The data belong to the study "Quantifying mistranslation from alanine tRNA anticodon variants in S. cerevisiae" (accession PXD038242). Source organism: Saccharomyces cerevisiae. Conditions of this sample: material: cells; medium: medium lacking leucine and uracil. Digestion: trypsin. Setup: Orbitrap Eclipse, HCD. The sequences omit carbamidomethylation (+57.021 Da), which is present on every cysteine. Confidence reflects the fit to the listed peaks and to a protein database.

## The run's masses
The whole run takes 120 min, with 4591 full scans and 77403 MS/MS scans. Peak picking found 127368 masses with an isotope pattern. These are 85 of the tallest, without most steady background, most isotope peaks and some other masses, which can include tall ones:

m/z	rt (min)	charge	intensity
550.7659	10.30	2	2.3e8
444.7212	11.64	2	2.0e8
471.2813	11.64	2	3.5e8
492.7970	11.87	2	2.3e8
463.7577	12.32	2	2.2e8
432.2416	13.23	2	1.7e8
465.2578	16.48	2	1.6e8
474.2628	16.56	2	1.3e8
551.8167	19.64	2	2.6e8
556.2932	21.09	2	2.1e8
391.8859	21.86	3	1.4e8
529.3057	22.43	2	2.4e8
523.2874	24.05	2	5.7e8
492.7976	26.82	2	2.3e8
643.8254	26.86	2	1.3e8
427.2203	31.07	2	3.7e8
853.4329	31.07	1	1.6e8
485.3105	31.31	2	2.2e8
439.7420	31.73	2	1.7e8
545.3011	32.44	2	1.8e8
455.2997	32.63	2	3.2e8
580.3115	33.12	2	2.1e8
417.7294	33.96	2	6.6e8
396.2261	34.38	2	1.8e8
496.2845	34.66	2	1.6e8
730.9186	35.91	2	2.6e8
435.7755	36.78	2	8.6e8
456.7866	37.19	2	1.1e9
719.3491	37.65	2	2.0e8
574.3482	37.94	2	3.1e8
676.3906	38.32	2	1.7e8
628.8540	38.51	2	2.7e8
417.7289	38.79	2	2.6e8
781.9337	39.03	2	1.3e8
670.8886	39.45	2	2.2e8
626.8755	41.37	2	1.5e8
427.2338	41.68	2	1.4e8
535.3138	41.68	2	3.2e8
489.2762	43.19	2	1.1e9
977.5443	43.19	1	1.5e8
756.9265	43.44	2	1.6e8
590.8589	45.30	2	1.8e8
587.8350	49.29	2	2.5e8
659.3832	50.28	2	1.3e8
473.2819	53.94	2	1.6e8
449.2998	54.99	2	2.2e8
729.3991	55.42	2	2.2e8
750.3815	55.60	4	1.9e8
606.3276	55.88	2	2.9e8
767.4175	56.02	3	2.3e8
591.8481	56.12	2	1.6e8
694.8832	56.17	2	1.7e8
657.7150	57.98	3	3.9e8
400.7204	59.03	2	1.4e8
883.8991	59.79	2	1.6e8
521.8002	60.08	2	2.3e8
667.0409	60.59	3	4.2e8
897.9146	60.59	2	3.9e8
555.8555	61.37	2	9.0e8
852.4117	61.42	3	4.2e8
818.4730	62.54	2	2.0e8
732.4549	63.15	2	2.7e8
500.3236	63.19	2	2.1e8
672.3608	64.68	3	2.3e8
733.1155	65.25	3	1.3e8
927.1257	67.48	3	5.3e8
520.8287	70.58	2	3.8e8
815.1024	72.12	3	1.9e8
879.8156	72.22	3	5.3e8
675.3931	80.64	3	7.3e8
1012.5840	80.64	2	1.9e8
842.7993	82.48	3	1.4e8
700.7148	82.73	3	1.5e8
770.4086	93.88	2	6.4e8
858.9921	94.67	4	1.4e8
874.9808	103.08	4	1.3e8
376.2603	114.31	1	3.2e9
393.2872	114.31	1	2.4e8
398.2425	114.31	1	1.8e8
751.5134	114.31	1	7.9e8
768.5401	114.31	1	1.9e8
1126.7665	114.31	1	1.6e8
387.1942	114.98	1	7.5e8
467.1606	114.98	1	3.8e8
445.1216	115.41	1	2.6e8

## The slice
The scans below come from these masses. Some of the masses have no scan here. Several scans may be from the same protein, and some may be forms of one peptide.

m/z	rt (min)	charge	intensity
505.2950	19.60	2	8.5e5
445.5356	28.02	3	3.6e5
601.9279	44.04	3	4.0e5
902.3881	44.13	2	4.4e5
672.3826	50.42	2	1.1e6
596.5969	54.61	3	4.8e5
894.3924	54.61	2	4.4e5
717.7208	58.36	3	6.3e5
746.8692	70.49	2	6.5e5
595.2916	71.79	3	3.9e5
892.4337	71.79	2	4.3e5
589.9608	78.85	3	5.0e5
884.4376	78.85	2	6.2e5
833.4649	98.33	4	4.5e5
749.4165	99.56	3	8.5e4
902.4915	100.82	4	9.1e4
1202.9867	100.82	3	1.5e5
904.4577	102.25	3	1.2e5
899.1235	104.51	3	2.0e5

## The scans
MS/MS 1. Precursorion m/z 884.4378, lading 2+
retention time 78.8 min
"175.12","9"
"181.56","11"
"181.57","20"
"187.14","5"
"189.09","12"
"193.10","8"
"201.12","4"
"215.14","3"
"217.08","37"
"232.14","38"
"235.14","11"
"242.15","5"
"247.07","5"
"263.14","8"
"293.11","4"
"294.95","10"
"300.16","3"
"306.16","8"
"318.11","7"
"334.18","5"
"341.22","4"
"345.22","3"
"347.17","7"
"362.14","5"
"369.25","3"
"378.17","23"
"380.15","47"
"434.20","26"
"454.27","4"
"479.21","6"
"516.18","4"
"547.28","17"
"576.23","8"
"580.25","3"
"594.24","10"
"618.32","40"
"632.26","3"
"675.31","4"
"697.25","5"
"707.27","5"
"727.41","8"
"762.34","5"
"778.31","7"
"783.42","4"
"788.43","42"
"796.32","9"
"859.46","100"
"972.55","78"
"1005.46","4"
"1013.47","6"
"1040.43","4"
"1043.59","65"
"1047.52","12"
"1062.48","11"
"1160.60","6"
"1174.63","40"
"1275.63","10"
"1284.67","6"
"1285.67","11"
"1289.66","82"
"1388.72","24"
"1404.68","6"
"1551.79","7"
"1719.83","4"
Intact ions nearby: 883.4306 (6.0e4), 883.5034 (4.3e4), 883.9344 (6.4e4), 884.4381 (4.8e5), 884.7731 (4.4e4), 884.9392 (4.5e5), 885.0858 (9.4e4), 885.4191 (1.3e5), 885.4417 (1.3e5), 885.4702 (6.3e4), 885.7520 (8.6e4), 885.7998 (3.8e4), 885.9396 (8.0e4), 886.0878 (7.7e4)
Interpretation: SEYVDMAIAK[+42.0106]ALSDGR
P(correct): 99%
Protein: DNA-directed RNA polymerase I subunit RPA190 (RPA190, P10964)
Fragment assignments: 175.12 is y1, 232.14 is y2, 347.17 is y3, 434.20 is y4, 547.28 is y5, 618.32 is y6, 788.43 is y7, 859.46 is y8, 972.55 is y9, 1043.59 is y10, 1174.63 is y11, 1289.66 is y12, 1388.72 is y13, 1551.79 is y14, 217.08 is b2, 380.15 is b3, 479.21 is b4, 594.24 is b5, 796.32 is b7, 362.14 is b3-H2O, 576.23 is b5-H2O, 707.27 is b6-H2O, 778.31 is b7-H2O, 1404.68 is b13-NH3, 189.09 is a2, 201.12 is int LS, 235.14 is int YV-CO, 242.15 is int AK[+42.0106], 247.07 is int DM, 263.14 is int YV, 293.11 is int EY, 318.11 is int DMA, 378.17 is int YVD

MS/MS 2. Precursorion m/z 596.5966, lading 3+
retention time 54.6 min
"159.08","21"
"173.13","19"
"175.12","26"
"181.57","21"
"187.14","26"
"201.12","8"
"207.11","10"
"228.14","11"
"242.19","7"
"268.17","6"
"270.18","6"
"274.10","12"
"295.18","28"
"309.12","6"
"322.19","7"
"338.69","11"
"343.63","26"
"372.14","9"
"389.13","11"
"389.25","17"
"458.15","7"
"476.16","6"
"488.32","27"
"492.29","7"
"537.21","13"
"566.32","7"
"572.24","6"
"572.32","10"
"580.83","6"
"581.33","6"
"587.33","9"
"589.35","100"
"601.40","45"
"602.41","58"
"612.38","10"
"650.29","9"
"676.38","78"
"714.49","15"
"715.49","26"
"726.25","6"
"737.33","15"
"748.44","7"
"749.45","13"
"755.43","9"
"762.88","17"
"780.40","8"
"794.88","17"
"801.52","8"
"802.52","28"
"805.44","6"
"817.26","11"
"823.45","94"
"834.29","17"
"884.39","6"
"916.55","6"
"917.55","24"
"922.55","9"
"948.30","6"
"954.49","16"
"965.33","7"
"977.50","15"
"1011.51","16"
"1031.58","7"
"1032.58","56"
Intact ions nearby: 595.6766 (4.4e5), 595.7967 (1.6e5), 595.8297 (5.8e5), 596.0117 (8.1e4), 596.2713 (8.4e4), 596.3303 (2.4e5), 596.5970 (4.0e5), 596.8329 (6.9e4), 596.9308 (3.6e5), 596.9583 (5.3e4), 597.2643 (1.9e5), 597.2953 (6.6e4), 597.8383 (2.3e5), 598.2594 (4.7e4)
Interpretation: GK[+42.0106]CDNCGMFSPK[+42.0106]FR
P(correct): 80%
Protein: DNA-directed RNA polymerase I subunit RPA190 (RPA190, P10964), if the peptide is right
Fragment assignments: 175.12 is y1, 322.19 is y2, 492.29 is y3, 589.35 is y4, 295.18 is y4^2, 676.38 is y5, 338.69 is y5^2, 823.45 is y6, 954.49 is y7, 1011.51 is y8, 228.14 is b2, 309.12 is b5^2, 389.13 is b6^2, 834.29 is b7, 965.33 is b8, 572.32 is y4-NH3, 805.44 is y6-H2O, 817.26 is b7-NH3, 948.30 is b8-NH3, 268.17 is int PK[+42.0106]

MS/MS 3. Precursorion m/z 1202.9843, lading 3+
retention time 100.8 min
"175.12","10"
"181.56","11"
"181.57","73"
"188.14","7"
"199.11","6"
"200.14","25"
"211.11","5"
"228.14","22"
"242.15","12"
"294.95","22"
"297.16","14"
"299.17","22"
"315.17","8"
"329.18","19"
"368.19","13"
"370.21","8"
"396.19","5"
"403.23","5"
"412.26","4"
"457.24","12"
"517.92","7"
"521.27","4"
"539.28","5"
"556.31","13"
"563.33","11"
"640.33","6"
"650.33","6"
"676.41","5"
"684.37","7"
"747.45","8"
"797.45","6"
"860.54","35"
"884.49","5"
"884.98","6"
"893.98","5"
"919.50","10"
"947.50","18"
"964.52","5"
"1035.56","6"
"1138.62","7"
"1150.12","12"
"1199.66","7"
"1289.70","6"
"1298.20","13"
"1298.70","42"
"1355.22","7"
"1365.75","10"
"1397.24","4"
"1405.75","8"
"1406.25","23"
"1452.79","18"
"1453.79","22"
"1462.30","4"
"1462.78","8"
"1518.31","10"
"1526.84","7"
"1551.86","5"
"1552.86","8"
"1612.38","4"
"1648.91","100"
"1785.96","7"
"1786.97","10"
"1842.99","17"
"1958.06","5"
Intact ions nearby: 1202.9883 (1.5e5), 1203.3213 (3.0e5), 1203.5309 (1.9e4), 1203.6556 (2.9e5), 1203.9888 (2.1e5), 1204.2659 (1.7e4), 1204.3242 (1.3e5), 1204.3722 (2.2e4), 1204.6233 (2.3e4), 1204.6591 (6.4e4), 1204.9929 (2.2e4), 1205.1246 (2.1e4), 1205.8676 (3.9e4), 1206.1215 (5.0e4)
Interpretation: NLSAK[+42.0106]QITNPTVLDNLGHPVSGGLYDLALGAFLR
P(correct): 99%
Protein: DNA-directed RNA polymerase I subunit RPA190 (RPA190, P10964)
Fragment assignments: 175.12 is y1, 563.33 is y5, 676.41 is y6, 747.45 is y7, 860.54 is y8, 1138.62 is y10, 1365.75 is y13, 1452.79 is y14, 1551.86 is y15, 1648.91 is y16, 1785.96 is y17, 1842.99 is y18, 1035.56 is y20^2, 1298.20 is y25^2, 1355.22 is y26^2, 1405.75 is y27^2, 1462.30 is y28^2, 228.14 is b2, 315.17 is b3, 556.31 is b5, 684.37 is b6, 797.45 is b7, 1150.12 is b22^2, 884.49 is y17-H2O^2, 884.98 is y17-NH3^2, 1289.70 is y25-NH3^2, 1397.24 is y27-NH3^2, 1453.79 is y28-NH3^2, 211.11 is b2-NH3, 297.16 is b3-H2O, 368.19 is b4-H2O, 539.28 is b5-NH3, 200.14 is a2, 199.11 is int PT, 242.15 is int AK[+42.0106], 299.17 is int K[+42.0106]Q, 329.18 is int SAK[+42.0106], 370.21 is int AK[+42.0106]Q, 412.26 is int K[+42.0106]QI, 457.24 is int SAK[+42.0106]Q, 640.33 is int PTVLDN, 1406.25 is y27^2 iso1, 1552.86 is y15 iso1, 1786.97 is y17 iso1

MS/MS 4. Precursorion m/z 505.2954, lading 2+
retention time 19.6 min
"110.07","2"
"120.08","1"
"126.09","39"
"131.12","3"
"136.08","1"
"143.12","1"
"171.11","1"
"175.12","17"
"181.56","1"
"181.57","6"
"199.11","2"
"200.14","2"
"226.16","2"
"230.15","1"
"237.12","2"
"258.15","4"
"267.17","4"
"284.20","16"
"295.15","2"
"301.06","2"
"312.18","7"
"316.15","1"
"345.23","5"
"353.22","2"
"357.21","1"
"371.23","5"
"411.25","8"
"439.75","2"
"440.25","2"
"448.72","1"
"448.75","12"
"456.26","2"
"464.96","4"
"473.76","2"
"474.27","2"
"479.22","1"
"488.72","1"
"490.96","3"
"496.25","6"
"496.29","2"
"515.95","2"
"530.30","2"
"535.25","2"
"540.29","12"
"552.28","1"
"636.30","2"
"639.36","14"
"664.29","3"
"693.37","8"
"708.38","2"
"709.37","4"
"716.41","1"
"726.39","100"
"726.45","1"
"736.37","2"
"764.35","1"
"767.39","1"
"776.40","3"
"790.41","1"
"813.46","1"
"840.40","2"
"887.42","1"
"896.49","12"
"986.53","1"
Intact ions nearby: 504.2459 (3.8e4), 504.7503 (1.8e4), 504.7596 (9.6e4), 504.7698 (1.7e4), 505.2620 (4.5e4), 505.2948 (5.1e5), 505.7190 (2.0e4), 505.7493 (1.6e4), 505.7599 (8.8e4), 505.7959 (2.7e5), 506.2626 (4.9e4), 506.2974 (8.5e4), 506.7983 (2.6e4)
Interpretation: LK[+42.0106]SVEVHR
P(correct): 99%
Protein: DNA-directed RNA polymerase I subunit RPA190 (RPA190, P10964)
Fragment assignments: 175.12 is y1, 312.18 is y2, 411.25 is y3, 540.29 is y4, 639.36 is y5, 726.39 is y6, 896.49 is y7, 448.75 is y7^2, 284.20 is b2, 371.23 is b3, 295.15 is y2-NH3, 708.38 is y6-H2O, 709.37 is y6-NH3, 439.75 is y7-H2O^2, 267.17 is b2-NH3, 353.22 is b3-H2O, 496.29 is parent-H2O^2, 230.15 is int K[+42.0106]S-CO, 258.15 is int K[+42.0106]S, 316.15 is int SVE, 357.21 is int K[+42.0106]SV, 110.07 is imm H, 126.09 is imm K(ac)-NH3, 143.12 is imm K(ac), 440.25 is y7-H2O^2 iso1

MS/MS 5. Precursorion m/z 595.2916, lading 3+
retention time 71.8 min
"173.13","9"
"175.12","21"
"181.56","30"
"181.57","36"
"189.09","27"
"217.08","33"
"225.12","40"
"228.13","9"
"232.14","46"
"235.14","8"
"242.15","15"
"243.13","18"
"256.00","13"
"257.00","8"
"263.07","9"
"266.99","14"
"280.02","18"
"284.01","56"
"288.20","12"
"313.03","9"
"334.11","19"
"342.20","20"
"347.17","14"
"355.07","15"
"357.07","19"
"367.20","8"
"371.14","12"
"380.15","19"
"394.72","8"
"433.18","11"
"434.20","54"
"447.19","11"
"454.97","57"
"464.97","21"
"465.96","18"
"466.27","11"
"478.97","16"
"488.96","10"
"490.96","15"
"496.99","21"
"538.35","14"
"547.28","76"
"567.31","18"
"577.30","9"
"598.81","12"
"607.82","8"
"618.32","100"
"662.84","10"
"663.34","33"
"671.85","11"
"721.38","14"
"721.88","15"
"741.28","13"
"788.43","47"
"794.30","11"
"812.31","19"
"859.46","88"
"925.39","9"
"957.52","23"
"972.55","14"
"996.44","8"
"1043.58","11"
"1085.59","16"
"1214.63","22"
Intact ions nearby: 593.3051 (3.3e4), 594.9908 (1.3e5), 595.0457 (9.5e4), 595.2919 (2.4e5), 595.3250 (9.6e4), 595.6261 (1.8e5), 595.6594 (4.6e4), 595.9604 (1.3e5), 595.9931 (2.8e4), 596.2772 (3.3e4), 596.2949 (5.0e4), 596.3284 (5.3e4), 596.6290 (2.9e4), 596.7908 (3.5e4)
Relative to scan 1, this peptide measures about 15.99 Da heavier. The peaks in common include scan 1's y3, y4, y5, y6, y7, y8, y9 and y10. Shifted by that mass: scan 1's b7 to 812.31.
Interpretation: SEYVDM[+15.9949]AIAK[+42.0106]ALSDGR
P(correct): 99%
Protein: DNA-directed RNA polymerase I subunit RPA190 (RPA190, P10964)
Fragment assignments: 175.12 is y1, 232.14 is y2, 347.17 is y3, 434.20 is y4, 547.28 is y5, 618.32 is y6, 788.43 is y7, 394.72 is y7^2, 859.46 is y8, 972.55 is y9, 1043.58 is y10, 217.08 is b2, 380.15 is b3, 741.28 is b6, 812.31 is b7, 925.39 is b8, 996.44 is b9, 794.30 is b7-H2O, 189.09 is a2, 242.15 is int AK[+42.0106], 263.07 is int DM[+15.9949], 334.11 is int DM[+15.9949]A, 433.18 is int VDM[+15.9949]A, 447.19 is int DM[+15.9949]AI

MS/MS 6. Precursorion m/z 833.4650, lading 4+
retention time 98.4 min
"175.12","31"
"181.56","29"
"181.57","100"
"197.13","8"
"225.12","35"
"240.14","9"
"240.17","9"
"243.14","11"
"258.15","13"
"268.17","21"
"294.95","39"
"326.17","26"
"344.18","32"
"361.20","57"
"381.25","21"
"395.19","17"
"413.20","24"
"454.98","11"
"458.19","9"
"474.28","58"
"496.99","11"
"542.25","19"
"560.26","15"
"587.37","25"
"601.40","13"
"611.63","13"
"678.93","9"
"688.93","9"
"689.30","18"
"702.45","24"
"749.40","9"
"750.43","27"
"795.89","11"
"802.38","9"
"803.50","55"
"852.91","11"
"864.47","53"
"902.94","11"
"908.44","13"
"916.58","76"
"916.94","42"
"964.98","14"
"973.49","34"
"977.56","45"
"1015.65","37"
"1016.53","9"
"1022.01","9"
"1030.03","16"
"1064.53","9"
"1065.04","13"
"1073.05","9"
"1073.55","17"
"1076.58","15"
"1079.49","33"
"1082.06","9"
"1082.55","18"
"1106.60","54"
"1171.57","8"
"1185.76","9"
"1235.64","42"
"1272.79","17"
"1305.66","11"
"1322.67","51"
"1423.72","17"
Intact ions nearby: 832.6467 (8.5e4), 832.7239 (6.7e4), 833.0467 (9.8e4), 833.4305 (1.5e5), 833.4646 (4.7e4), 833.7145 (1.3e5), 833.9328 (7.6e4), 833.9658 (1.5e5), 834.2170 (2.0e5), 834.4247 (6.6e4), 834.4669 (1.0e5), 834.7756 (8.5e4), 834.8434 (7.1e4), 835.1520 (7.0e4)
Interpretation: no peptide assigned

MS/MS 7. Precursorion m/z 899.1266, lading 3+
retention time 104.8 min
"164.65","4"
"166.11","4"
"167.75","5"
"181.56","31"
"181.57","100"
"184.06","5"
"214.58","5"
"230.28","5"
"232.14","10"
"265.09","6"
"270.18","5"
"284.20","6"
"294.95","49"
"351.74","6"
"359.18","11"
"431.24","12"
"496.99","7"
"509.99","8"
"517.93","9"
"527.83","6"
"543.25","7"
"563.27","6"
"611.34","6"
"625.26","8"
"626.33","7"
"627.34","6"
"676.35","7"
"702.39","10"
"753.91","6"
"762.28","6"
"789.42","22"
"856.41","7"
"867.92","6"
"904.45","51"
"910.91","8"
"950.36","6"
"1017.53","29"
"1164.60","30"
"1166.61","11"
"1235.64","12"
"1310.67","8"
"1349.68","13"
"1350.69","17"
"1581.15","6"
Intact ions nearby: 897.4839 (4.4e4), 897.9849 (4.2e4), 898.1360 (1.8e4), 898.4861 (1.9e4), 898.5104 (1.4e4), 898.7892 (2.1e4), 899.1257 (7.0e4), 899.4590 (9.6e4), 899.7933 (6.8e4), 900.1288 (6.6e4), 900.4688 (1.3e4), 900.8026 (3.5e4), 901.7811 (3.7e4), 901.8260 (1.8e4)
Interpretation: LMNAFVTIQNDVNAFIDSTK[+42.0106]AQGR
P(correct): 90%
Protein: DNA-directed RNA polymerase I subunit RPA190 (RPA190, P10964)
Fragment assignments: 232.14 is y2, 431.24 is y4, 702.39 is y6, 789.42 is y7, 904.45 is y8, 1017.53 is y9, 1164.60 is y10, 1235.64 is y11, 1349.68 is y12, 359.18 is b3, 676.35 is b6, 1350.69 is y12 iso1

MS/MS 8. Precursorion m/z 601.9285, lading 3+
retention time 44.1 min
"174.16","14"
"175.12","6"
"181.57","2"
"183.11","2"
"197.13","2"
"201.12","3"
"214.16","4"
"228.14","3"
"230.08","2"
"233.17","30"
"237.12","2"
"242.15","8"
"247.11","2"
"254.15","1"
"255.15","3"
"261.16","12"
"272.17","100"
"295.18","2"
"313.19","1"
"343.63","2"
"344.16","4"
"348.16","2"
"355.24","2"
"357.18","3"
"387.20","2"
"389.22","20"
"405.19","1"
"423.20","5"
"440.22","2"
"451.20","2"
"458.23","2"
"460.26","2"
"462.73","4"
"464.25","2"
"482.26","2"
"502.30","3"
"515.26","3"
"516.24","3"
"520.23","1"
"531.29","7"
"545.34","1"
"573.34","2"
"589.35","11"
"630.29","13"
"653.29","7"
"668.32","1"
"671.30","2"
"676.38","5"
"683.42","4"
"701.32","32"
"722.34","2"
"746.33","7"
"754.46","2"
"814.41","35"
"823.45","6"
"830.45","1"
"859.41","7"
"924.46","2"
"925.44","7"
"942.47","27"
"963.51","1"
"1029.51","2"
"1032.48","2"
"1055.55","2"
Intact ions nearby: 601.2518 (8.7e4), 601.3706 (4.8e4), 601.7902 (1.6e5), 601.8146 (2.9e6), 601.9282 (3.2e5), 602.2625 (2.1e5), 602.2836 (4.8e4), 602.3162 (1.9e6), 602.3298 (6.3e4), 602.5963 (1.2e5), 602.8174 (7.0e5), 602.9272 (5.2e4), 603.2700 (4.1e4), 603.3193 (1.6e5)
Interpretation: GK[+42.0106]CDNCGM[+15.9949]FSPK[+42.0106]FR
P(correct): 35%
Protein: DNA-directed RNA polymerase I subunit RPA190 (RPA190, P10964), if the peptide is right
Fragment assignments: 175.12 is y1, 589.35 is y4, 295.18 is y4^2, 676.38 is y5, 823.45 is y6, 228.14 is b2, 963.51 is y8-CH4SO

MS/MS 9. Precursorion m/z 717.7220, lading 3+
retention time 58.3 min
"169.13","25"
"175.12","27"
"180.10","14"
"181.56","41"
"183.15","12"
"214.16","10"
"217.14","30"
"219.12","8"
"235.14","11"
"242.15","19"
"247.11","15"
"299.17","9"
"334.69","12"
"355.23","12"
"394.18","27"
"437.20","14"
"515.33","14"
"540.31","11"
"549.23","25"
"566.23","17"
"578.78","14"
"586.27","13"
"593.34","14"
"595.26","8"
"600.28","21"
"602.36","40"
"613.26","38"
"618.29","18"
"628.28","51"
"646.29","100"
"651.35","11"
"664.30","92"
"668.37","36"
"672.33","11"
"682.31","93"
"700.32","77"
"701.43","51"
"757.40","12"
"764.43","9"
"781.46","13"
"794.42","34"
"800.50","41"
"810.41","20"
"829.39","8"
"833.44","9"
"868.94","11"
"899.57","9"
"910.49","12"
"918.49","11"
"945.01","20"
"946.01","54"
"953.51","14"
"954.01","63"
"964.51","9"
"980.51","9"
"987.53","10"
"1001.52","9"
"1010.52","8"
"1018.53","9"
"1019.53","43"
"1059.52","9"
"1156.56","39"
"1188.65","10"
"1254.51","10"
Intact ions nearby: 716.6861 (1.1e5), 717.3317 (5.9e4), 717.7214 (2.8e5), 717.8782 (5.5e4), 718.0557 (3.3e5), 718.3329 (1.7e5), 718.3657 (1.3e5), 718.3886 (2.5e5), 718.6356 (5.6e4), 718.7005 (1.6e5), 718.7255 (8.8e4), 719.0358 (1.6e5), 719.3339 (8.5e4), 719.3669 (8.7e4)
Interpretation: K[+42.0106]ALANQLLTPSSNVSTHTLN
P(correct): 90%
Protein: DNA-directed RNA polymerase I subunit RPA190 (RPA190, P10964)
Fragment assignments: 672.33 is y6, 1059.52 is y10, 1156.56 is y11, 578.78 is y11^2, 242.15 is b2, 355.23 is b3, 540.31 is b5, 668.37 is b6, 334.69 is b6^2, 781.46 is b7, 953.51 is b18^2, 651.35 is b6-NH3, 764.43 is b7-NH3, 214.16 is a2

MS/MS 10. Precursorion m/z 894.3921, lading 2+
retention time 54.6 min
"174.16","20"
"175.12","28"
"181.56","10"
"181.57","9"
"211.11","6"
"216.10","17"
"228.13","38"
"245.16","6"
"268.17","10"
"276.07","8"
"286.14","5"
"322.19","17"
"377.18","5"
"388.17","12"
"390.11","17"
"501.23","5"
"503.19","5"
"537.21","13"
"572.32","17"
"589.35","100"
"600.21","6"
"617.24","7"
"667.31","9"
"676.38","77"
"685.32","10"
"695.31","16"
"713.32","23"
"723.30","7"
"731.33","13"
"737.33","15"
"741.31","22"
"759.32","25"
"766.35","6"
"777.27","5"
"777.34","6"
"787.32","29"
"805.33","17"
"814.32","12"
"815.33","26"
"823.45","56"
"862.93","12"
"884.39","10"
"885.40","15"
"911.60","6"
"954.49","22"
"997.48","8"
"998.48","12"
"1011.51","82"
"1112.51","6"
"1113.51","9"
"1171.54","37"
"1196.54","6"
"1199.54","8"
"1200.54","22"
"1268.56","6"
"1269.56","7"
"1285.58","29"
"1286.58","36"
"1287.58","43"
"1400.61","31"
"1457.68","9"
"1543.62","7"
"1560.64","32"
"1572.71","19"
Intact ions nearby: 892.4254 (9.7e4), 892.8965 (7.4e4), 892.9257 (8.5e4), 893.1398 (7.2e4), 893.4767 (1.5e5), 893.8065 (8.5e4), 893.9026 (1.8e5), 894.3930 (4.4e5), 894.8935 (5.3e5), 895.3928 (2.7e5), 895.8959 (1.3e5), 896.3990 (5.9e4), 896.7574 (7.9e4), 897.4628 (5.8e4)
Interpretation: GK[+42.0106]CDNCGMFSPK[+42.0106]FR
P(correct): 90%
Protein: DNA-directed RNA polymerase I subunit RPA190 (RPA190, P10964)
Fragment assignments: 175.12 is y1, 322.19 is y2, 589.35 is y4, 676.38 is y5, 823.45 is y6, 954.49 is y7, 1011.51 is y8, 1171.54 is y9, 1285.58 is y10, 1400.61 is y11, 1560.64 is y12, 228.13 is b2, 388.17 is b3, 503.19 is b4, 617.24 is b5, 777.27 is b6, 600.21 is b10^2, 572.32 is y4-NH3, 1268.56 is y10-NH3, 1543.62 is y12-NH3, 211.11 is b2-NH3, 268.17 is int PK[+42.0106], 276.07 is int CD, 390.11 is int CDN, 1269.56 is y10-NH3 iso1, 1286.58 is y10 iso1, 1287.58 is y10 iso2

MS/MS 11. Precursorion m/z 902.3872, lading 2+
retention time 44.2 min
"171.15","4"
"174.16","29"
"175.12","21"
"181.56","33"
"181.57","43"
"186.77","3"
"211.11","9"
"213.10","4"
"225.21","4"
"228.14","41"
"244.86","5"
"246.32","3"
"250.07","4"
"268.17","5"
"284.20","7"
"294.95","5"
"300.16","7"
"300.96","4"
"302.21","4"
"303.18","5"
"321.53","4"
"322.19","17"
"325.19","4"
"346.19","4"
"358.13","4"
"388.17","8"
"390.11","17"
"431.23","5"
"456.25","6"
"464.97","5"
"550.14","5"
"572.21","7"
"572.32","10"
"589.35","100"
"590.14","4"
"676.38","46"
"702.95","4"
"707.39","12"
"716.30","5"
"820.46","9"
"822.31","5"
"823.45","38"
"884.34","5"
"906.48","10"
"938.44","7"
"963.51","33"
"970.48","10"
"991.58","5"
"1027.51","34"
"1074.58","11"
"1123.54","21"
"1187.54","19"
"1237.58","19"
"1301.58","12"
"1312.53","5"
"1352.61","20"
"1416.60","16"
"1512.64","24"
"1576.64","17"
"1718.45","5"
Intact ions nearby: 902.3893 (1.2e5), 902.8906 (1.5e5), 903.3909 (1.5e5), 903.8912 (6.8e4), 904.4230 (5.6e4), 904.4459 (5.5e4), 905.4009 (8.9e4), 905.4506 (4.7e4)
Compared with scan 10, the neutral mass is about 15.99 Da heavier. Shared peaks include that scan's b2, b3, y1, y2, y4, y5 and y6. Moved by the same mass: scan 10's y7 to 970.48, y8 to 1027.51, y9 to 1187.54, y10 to 1301.58, y11 to 1416.60.
Interpretation: GK[+42.0106]CDNCGM[+15.9949]FSPK[+42.0106]FR
P(correct): 90%
Protein: DNA-directed RNA polymerase I subunit RPA190 (RPA190, P10964)
Fragment assignments: 175.12 is y1, 322.19 is y2, 589.35 is y4, 676.38 is y5, 823.45 is y6, 970.48 is y7, 1027.51 is y8, 1187.54 is y9, 1301.58 is y10, 1416.60 is y11, 1576.64 is y12, 228.14 is b2, 388.17 is b3, 572.32 is y4-NH3, 906.48 is y7-CH4SO, 963.51 is y8-CH4SO, 1123.54 is y9-CH4SO, 1237.58 is y10-CH4SO, 1352.61 is y11-CH4SO, 1512.64 is y12-CH4SO, 211.11 is b2-NH3, 268.17 is int PK[+42.0106], 390.11 is int CDN, 550.14 is int CDNC

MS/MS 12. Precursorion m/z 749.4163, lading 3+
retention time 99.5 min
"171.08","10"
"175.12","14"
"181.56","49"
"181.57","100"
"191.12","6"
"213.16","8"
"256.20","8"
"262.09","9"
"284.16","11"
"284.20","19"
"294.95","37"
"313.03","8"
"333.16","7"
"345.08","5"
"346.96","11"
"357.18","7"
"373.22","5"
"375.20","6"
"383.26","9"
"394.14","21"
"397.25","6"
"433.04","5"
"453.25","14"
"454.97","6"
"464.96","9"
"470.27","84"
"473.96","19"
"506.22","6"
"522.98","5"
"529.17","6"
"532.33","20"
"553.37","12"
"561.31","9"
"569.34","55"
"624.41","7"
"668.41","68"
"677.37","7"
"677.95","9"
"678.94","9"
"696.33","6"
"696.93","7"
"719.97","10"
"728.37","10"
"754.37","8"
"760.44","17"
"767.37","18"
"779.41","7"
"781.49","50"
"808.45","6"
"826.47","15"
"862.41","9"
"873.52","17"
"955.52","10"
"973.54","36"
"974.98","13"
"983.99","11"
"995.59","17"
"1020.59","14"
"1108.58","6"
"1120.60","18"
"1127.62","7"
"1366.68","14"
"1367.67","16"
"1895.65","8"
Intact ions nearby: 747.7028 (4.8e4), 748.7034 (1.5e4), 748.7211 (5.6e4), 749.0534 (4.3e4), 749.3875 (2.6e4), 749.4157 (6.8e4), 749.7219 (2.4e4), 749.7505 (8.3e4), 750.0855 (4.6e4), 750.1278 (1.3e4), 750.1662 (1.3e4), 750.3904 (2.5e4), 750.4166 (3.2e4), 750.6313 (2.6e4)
Interpretation: K[+42.0106]LVK[+42.0106]ADSFFMDVLVVPPTR
P(correct): 75%
Protein: DNA-directed RNA polymerase I subunit RPA190 (RPA190, P10964), if the peptide is right
Fragment assignments: 175.12 is y1, 373.22 is y3, 470.27 is y4, 569.34 is y5, 668.41 is y6, 781.49 is y7, 995.59 is y9, 284.20 is b2, 383.26 is b3, 553.37 is b4, 624.41 is b5, 826.47 is b7, 973.54 is b8, 1120.60 is b9, 1366.68 is b11, 453.25 is y4-NH3, 808.45 is b7-H2O, 955.52 is b8-H2O, 256.20 is a2, 213.16 is int LV, 357.18 is int K[+42.0106]AD, 394.14 is int FMD, 1367.67 is b11 iso1

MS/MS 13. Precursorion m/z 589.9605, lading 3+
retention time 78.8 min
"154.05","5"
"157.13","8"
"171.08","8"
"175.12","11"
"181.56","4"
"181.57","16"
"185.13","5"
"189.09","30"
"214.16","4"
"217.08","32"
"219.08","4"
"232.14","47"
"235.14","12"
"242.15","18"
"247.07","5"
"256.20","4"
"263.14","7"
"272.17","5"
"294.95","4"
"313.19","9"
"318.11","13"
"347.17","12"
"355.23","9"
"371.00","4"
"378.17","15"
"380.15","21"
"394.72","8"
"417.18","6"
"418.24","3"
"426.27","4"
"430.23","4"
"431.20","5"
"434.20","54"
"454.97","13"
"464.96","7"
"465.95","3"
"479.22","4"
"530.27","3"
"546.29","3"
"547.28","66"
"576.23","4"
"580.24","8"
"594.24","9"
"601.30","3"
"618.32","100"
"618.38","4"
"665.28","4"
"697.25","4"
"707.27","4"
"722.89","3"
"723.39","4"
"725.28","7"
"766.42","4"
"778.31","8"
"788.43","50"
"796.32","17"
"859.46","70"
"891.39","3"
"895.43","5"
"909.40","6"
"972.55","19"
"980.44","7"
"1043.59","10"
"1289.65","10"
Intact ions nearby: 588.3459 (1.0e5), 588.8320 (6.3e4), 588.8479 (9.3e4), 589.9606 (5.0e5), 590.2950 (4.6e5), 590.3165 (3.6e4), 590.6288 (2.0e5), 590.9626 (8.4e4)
The same neutral mass as scan 1, in a different charge state and at about the same time. Recurring here: that scan's y4, y5, y6, y7, y8, y9, y10 and y12.
Interpretation: SEYVDMAIAK[+42.0106]ALSDGR
P(correct): 99%
Protein: DNA-directed RNA polymerase I subunit RPA190 (RPA190, P10964)
Fragment assignments: 175.12 is y1, 232.14 is y2, 347.17 is y3, 434.20 is y4, 547.28 is y5, 618.32 is y6, 788.43 is y7, 394.72 is y7^2, 859.46 is y8, 430.23 is y8^2, 972.55 is y9, 1043.59 is y10, 1289.65 is y12, 217.08 is b2, 380.15 is b3, 479.22 is b4, 594.24 is b5, 725.28 is b6, 796.32 is b7, 909.40 is b8, 980.44 is b9, 417.18 is y4-NH3, 601.30 is y6-NH3, 576.23 is b5-H2O, 707.27 is b6-H2O, 778.31 is b7-H2O, 891.39 is b8-H2O, 189.09 is a2, 157.13 is int AI-CO, 185.13 is int AI, 214.16 is int AK[+42.0106]-CO, 219.08 is int DM-CO, 235.14 is int YV-CO, 242.15 is int AK[+42.0106], 247.07 is int DM, 263.14 is int YV, 313.19 is int AK[+42.0106]A, 318.11 is int DMA, 355.23 is int IAK[+42.0106], 378.17 is int YVD, 426.27 is int AIAK[+42.0106], 431.20 is int DMAI

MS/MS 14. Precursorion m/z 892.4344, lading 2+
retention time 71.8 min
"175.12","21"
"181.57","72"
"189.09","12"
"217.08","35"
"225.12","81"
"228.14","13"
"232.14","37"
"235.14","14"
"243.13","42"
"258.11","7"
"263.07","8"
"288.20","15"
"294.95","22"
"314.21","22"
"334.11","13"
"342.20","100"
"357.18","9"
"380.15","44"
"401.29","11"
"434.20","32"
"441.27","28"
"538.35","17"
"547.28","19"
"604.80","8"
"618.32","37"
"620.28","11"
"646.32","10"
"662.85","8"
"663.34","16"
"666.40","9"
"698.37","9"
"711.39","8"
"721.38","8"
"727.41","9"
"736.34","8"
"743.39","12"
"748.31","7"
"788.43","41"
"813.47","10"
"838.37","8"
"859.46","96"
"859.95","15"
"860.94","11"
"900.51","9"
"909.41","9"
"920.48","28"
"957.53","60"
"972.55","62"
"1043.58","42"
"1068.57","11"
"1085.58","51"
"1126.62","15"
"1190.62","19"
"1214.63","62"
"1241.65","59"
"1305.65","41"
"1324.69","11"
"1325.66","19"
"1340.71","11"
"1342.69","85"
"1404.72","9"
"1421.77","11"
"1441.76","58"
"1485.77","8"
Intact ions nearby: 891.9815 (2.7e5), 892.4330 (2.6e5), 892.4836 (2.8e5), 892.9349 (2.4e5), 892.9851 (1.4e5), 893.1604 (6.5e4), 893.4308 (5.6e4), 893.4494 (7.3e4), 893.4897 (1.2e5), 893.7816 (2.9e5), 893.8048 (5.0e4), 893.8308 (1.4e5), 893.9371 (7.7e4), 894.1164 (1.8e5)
Same neutral mass as scan 5, at another charge and at about the same time. The peaks in common include that scan's y2, y4, y5, y6, y7, y8, y9 and y10.
Interpretation: SEYVDM[+15.9949]AIAK[+42.0106]ALSDGR
P(correct): 99%
Protein: DNA-directed RNA polymerase I subunit RPA190 (RPA190, P10964)
Fragment assignments: 175.12 is y1, 232.14 is y2, 434.20 is y4, 547.28 is y5, 618.32 is y6, 788.43 is y7, 859.46 is y8, 972.55 is y9, 1043.58 is y10, 1190.62 is y11, 1305.65 is y12, 1404.72 is y13, 217.08 is b2, 380.15 is b3, 1126.62 is y11-CH4SO, 1241.65 is y12-CH4SO, 748.31 is b7-CH4SO, 189.09 is a2, 334.11 is int DM[+15.9949]A

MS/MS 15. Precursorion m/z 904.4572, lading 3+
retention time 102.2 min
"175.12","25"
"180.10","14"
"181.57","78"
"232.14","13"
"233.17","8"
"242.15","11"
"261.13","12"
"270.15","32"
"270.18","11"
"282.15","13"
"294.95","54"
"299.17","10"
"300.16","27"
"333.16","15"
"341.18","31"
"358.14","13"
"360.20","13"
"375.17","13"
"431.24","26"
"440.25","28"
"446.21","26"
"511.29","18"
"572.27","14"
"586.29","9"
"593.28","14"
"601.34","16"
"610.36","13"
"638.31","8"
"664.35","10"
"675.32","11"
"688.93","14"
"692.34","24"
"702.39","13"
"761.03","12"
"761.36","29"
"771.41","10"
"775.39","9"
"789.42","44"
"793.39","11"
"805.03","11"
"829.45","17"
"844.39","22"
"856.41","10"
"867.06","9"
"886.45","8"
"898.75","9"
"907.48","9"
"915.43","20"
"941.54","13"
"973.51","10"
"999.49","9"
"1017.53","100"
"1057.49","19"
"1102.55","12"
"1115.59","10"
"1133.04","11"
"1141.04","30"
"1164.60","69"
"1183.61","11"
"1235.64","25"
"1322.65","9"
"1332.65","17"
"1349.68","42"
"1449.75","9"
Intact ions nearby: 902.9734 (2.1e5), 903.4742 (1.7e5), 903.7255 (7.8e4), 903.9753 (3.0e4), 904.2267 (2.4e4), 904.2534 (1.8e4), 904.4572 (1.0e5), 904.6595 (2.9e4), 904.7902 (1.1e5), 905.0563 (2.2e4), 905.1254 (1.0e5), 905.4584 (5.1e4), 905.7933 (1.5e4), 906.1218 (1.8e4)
Against scan 7, this peptide measures about 15.99 Da heavier. Recurring here: scan 7's y2, y4, y6, y7, y9, y10, y11 and y12. Shifted by that mass: scan 7's b3 to 375.17, b6 to 692.34.
Interpretation: LM[+15.9949]NAFVTIQNDVNAFIDSTK[+42.0106]AQGR
P(correct): 99%
Protein: DNA-directed RNA polymerase I subunit RPA190 (RPA190, P10964)
Fragment assignments: 175.12 is y1, 232.14 is y2, 360.20 is y3, 431.24 is y4, 601.34 is y5, 702.39 is y6, 789.42 is y7, 1017.53 is y9, 1164.60 is y10, 1235.64 is y11, 1349.68 is y12, 261.13 is b2, 375.17 is b3, 446.21 is b4, 593.28 is b5, 692.34 is b6, 793.39 is b7, 771.41 is y7-H2O, 1332.65 is y12-NH3, 675.32 is b6-NH3, 664.35 is a6, 242.15 is int IQ, 333.16 is int NAF, 358.14 is int QND

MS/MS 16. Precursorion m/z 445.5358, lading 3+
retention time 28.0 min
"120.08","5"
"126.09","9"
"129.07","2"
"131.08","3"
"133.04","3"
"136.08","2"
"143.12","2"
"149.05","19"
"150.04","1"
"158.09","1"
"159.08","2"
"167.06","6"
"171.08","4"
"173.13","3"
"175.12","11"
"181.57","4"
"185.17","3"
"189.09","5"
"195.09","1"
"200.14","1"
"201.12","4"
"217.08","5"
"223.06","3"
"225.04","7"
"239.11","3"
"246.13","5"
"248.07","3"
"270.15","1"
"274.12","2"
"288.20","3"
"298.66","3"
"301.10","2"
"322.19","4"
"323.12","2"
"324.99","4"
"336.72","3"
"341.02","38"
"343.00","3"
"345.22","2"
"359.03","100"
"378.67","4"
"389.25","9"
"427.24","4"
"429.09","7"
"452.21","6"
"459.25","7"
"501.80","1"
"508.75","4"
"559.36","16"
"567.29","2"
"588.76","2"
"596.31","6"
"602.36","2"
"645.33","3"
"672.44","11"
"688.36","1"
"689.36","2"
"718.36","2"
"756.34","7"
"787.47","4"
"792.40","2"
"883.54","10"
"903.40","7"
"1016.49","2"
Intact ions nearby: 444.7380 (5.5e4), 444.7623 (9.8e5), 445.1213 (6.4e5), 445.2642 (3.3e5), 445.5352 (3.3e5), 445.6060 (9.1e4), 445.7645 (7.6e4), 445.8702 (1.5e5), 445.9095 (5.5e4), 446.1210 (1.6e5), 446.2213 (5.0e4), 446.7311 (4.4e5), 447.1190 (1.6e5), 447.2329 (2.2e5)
Interpretation: ASCLFCHHFR
P(correct): 99%
Protein: DNA-directed RNA polymerase I subunit RPA190 (RPA190, P10964)
Fragment assignments: 175.12 is y1, 322.19 is y2, 459.25 is y3, 596.31 is y4, 298.66 is y4^2, 756.34 is y5, 378.67 is y5^2, 903.40 is y6, 452.21 is y6^2, 1016.49 is y7, 508.75 is y7^2, 588.76 is y8^2, 159.08 is b2, 158.09 is y1-NH3, 301.10 is b3-H2O, 131.08 is a2, 120.08 is imm F, 133.04 is imm C(cam)

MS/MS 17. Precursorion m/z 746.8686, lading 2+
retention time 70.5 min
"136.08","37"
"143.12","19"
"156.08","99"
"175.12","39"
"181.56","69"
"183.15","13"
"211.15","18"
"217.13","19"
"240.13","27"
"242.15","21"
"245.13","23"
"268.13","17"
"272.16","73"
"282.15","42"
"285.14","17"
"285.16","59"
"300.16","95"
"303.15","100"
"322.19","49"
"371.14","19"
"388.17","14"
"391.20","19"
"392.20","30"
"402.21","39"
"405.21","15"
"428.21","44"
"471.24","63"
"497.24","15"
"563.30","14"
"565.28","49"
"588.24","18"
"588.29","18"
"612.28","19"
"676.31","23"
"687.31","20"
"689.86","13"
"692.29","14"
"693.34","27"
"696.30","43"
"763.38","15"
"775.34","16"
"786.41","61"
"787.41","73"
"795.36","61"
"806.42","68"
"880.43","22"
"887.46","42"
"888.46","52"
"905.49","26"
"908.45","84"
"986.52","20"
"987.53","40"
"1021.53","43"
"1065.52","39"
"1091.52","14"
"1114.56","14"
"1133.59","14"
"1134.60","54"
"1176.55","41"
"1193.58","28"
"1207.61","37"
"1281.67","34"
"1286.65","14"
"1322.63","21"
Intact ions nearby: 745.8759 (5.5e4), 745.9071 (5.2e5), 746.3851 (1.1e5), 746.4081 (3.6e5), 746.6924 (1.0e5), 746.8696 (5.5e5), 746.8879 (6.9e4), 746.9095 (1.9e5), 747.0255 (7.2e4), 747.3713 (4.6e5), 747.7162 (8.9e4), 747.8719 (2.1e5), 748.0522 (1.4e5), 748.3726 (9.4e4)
Interpretation: K[+42.0106]EQCVLQYVFH
P(correct): 98%
Protein: DNA-directed RNA polymerase I subunit RPA190 (RPA190, P10964)
Fragment assignments: 156.08 is y1, 303.15 is y2, 402.21 is y3, 565.28 is y4, 693.34 is y5, 806.42 is y6, 905.49 is y7, 1065.52 is y8, 1193.58 is y9, 1322.63 is y10, 300.16 is b2, 428.21 is b3, 588.24 is b4, 687.31 is b5, 1091.52 is b8, 285.14 is y2-H2O, 676.31 is y5-NH3, 888.46 is y7-NH3, 1176.55 is y9-NH3, 282.15 is b2-H2O, 143.12 is a1, 272.16 is a2, 242.15 is int LQ, 388.17 is int QCV, 391.20 is int QYV, 405.21 is int LQY, 136.08 is imm Y

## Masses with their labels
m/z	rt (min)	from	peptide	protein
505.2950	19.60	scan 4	LK[+42.0106]SVEVHR	RPA190
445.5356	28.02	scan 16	ASCLFCHHFR	RPA190
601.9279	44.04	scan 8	GK[+42.0106]CDNCGM[+15.9949]FSPK[+42.0106]FR (only a guess)	RPA190, if the peptide is right
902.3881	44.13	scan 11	GK[+42.0106]CDNCGM[+15.9949]FSPK[+42.0106]FR	RPA190
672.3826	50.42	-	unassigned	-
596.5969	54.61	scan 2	GK[+42.0106]CDNCGMFSPK[+42.0106]FR (uncertain)	RPA190, if the peptide is right
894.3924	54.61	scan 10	GK[+42.0106]CDNCGMFSPK[+42.0106]FR	RPA190
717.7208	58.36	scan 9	K[+42.0106]ALANQLLTPSSNVSTHTLN	RPA190
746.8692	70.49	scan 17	K[+42.0106]EQCVLQYVFH	RPA190
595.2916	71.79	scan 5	SEYVDM[+15.9949]AIAK[+42.0106]ALSDGR	RPA190
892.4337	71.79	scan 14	SEYVDM[+15.9949]AIAK[+42.0106]ALSDGR	RPA190
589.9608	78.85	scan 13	SEYVDMAIAK[+42.0106]ALSDGR	RPA190
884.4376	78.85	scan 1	SEYVDMAIAK[+42.0106]ALSDGR	RPA190
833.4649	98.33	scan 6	unassigned	-
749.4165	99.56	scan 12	K[+42.0106]LVK[+42.0106]ADSFFMDVLVVPPTR (uncertain)	RPA190, if the peptide is right
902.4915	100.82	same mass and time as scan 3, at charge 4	NLSAK[+42.0106]QITNPTVLDNLGHPVSGGLYDLALGAFLR	RPA190
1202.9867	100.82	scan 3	NLSAK[+42.0106]QITNPTVLDNLGHPVSGGLYDLALGAFLR	RPA190
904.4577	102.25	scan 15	LM[+15.9949]NAFVTIQNDVNAFIDSTK[+42.0106]AQGR	RPA190
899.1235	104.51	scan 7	LMNAFVTIQNDVNAFIDSTK[+42.0106]AQGR	RPA190

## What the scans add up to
- Scans 1, 3, 4, 5, 7, 9, 10, 11, 13, 14, 15, 16 and 17: 8 peptides of DNA-directed RNA polymerase I subunit RPA190 (RPA190, P10964). These scans cover residues 26-59, 100-117, 186-201, 231-244, 330-340, 423-446 and 555-574 of its 1664 residues. Scans 2, 8 and 12 may belong here too.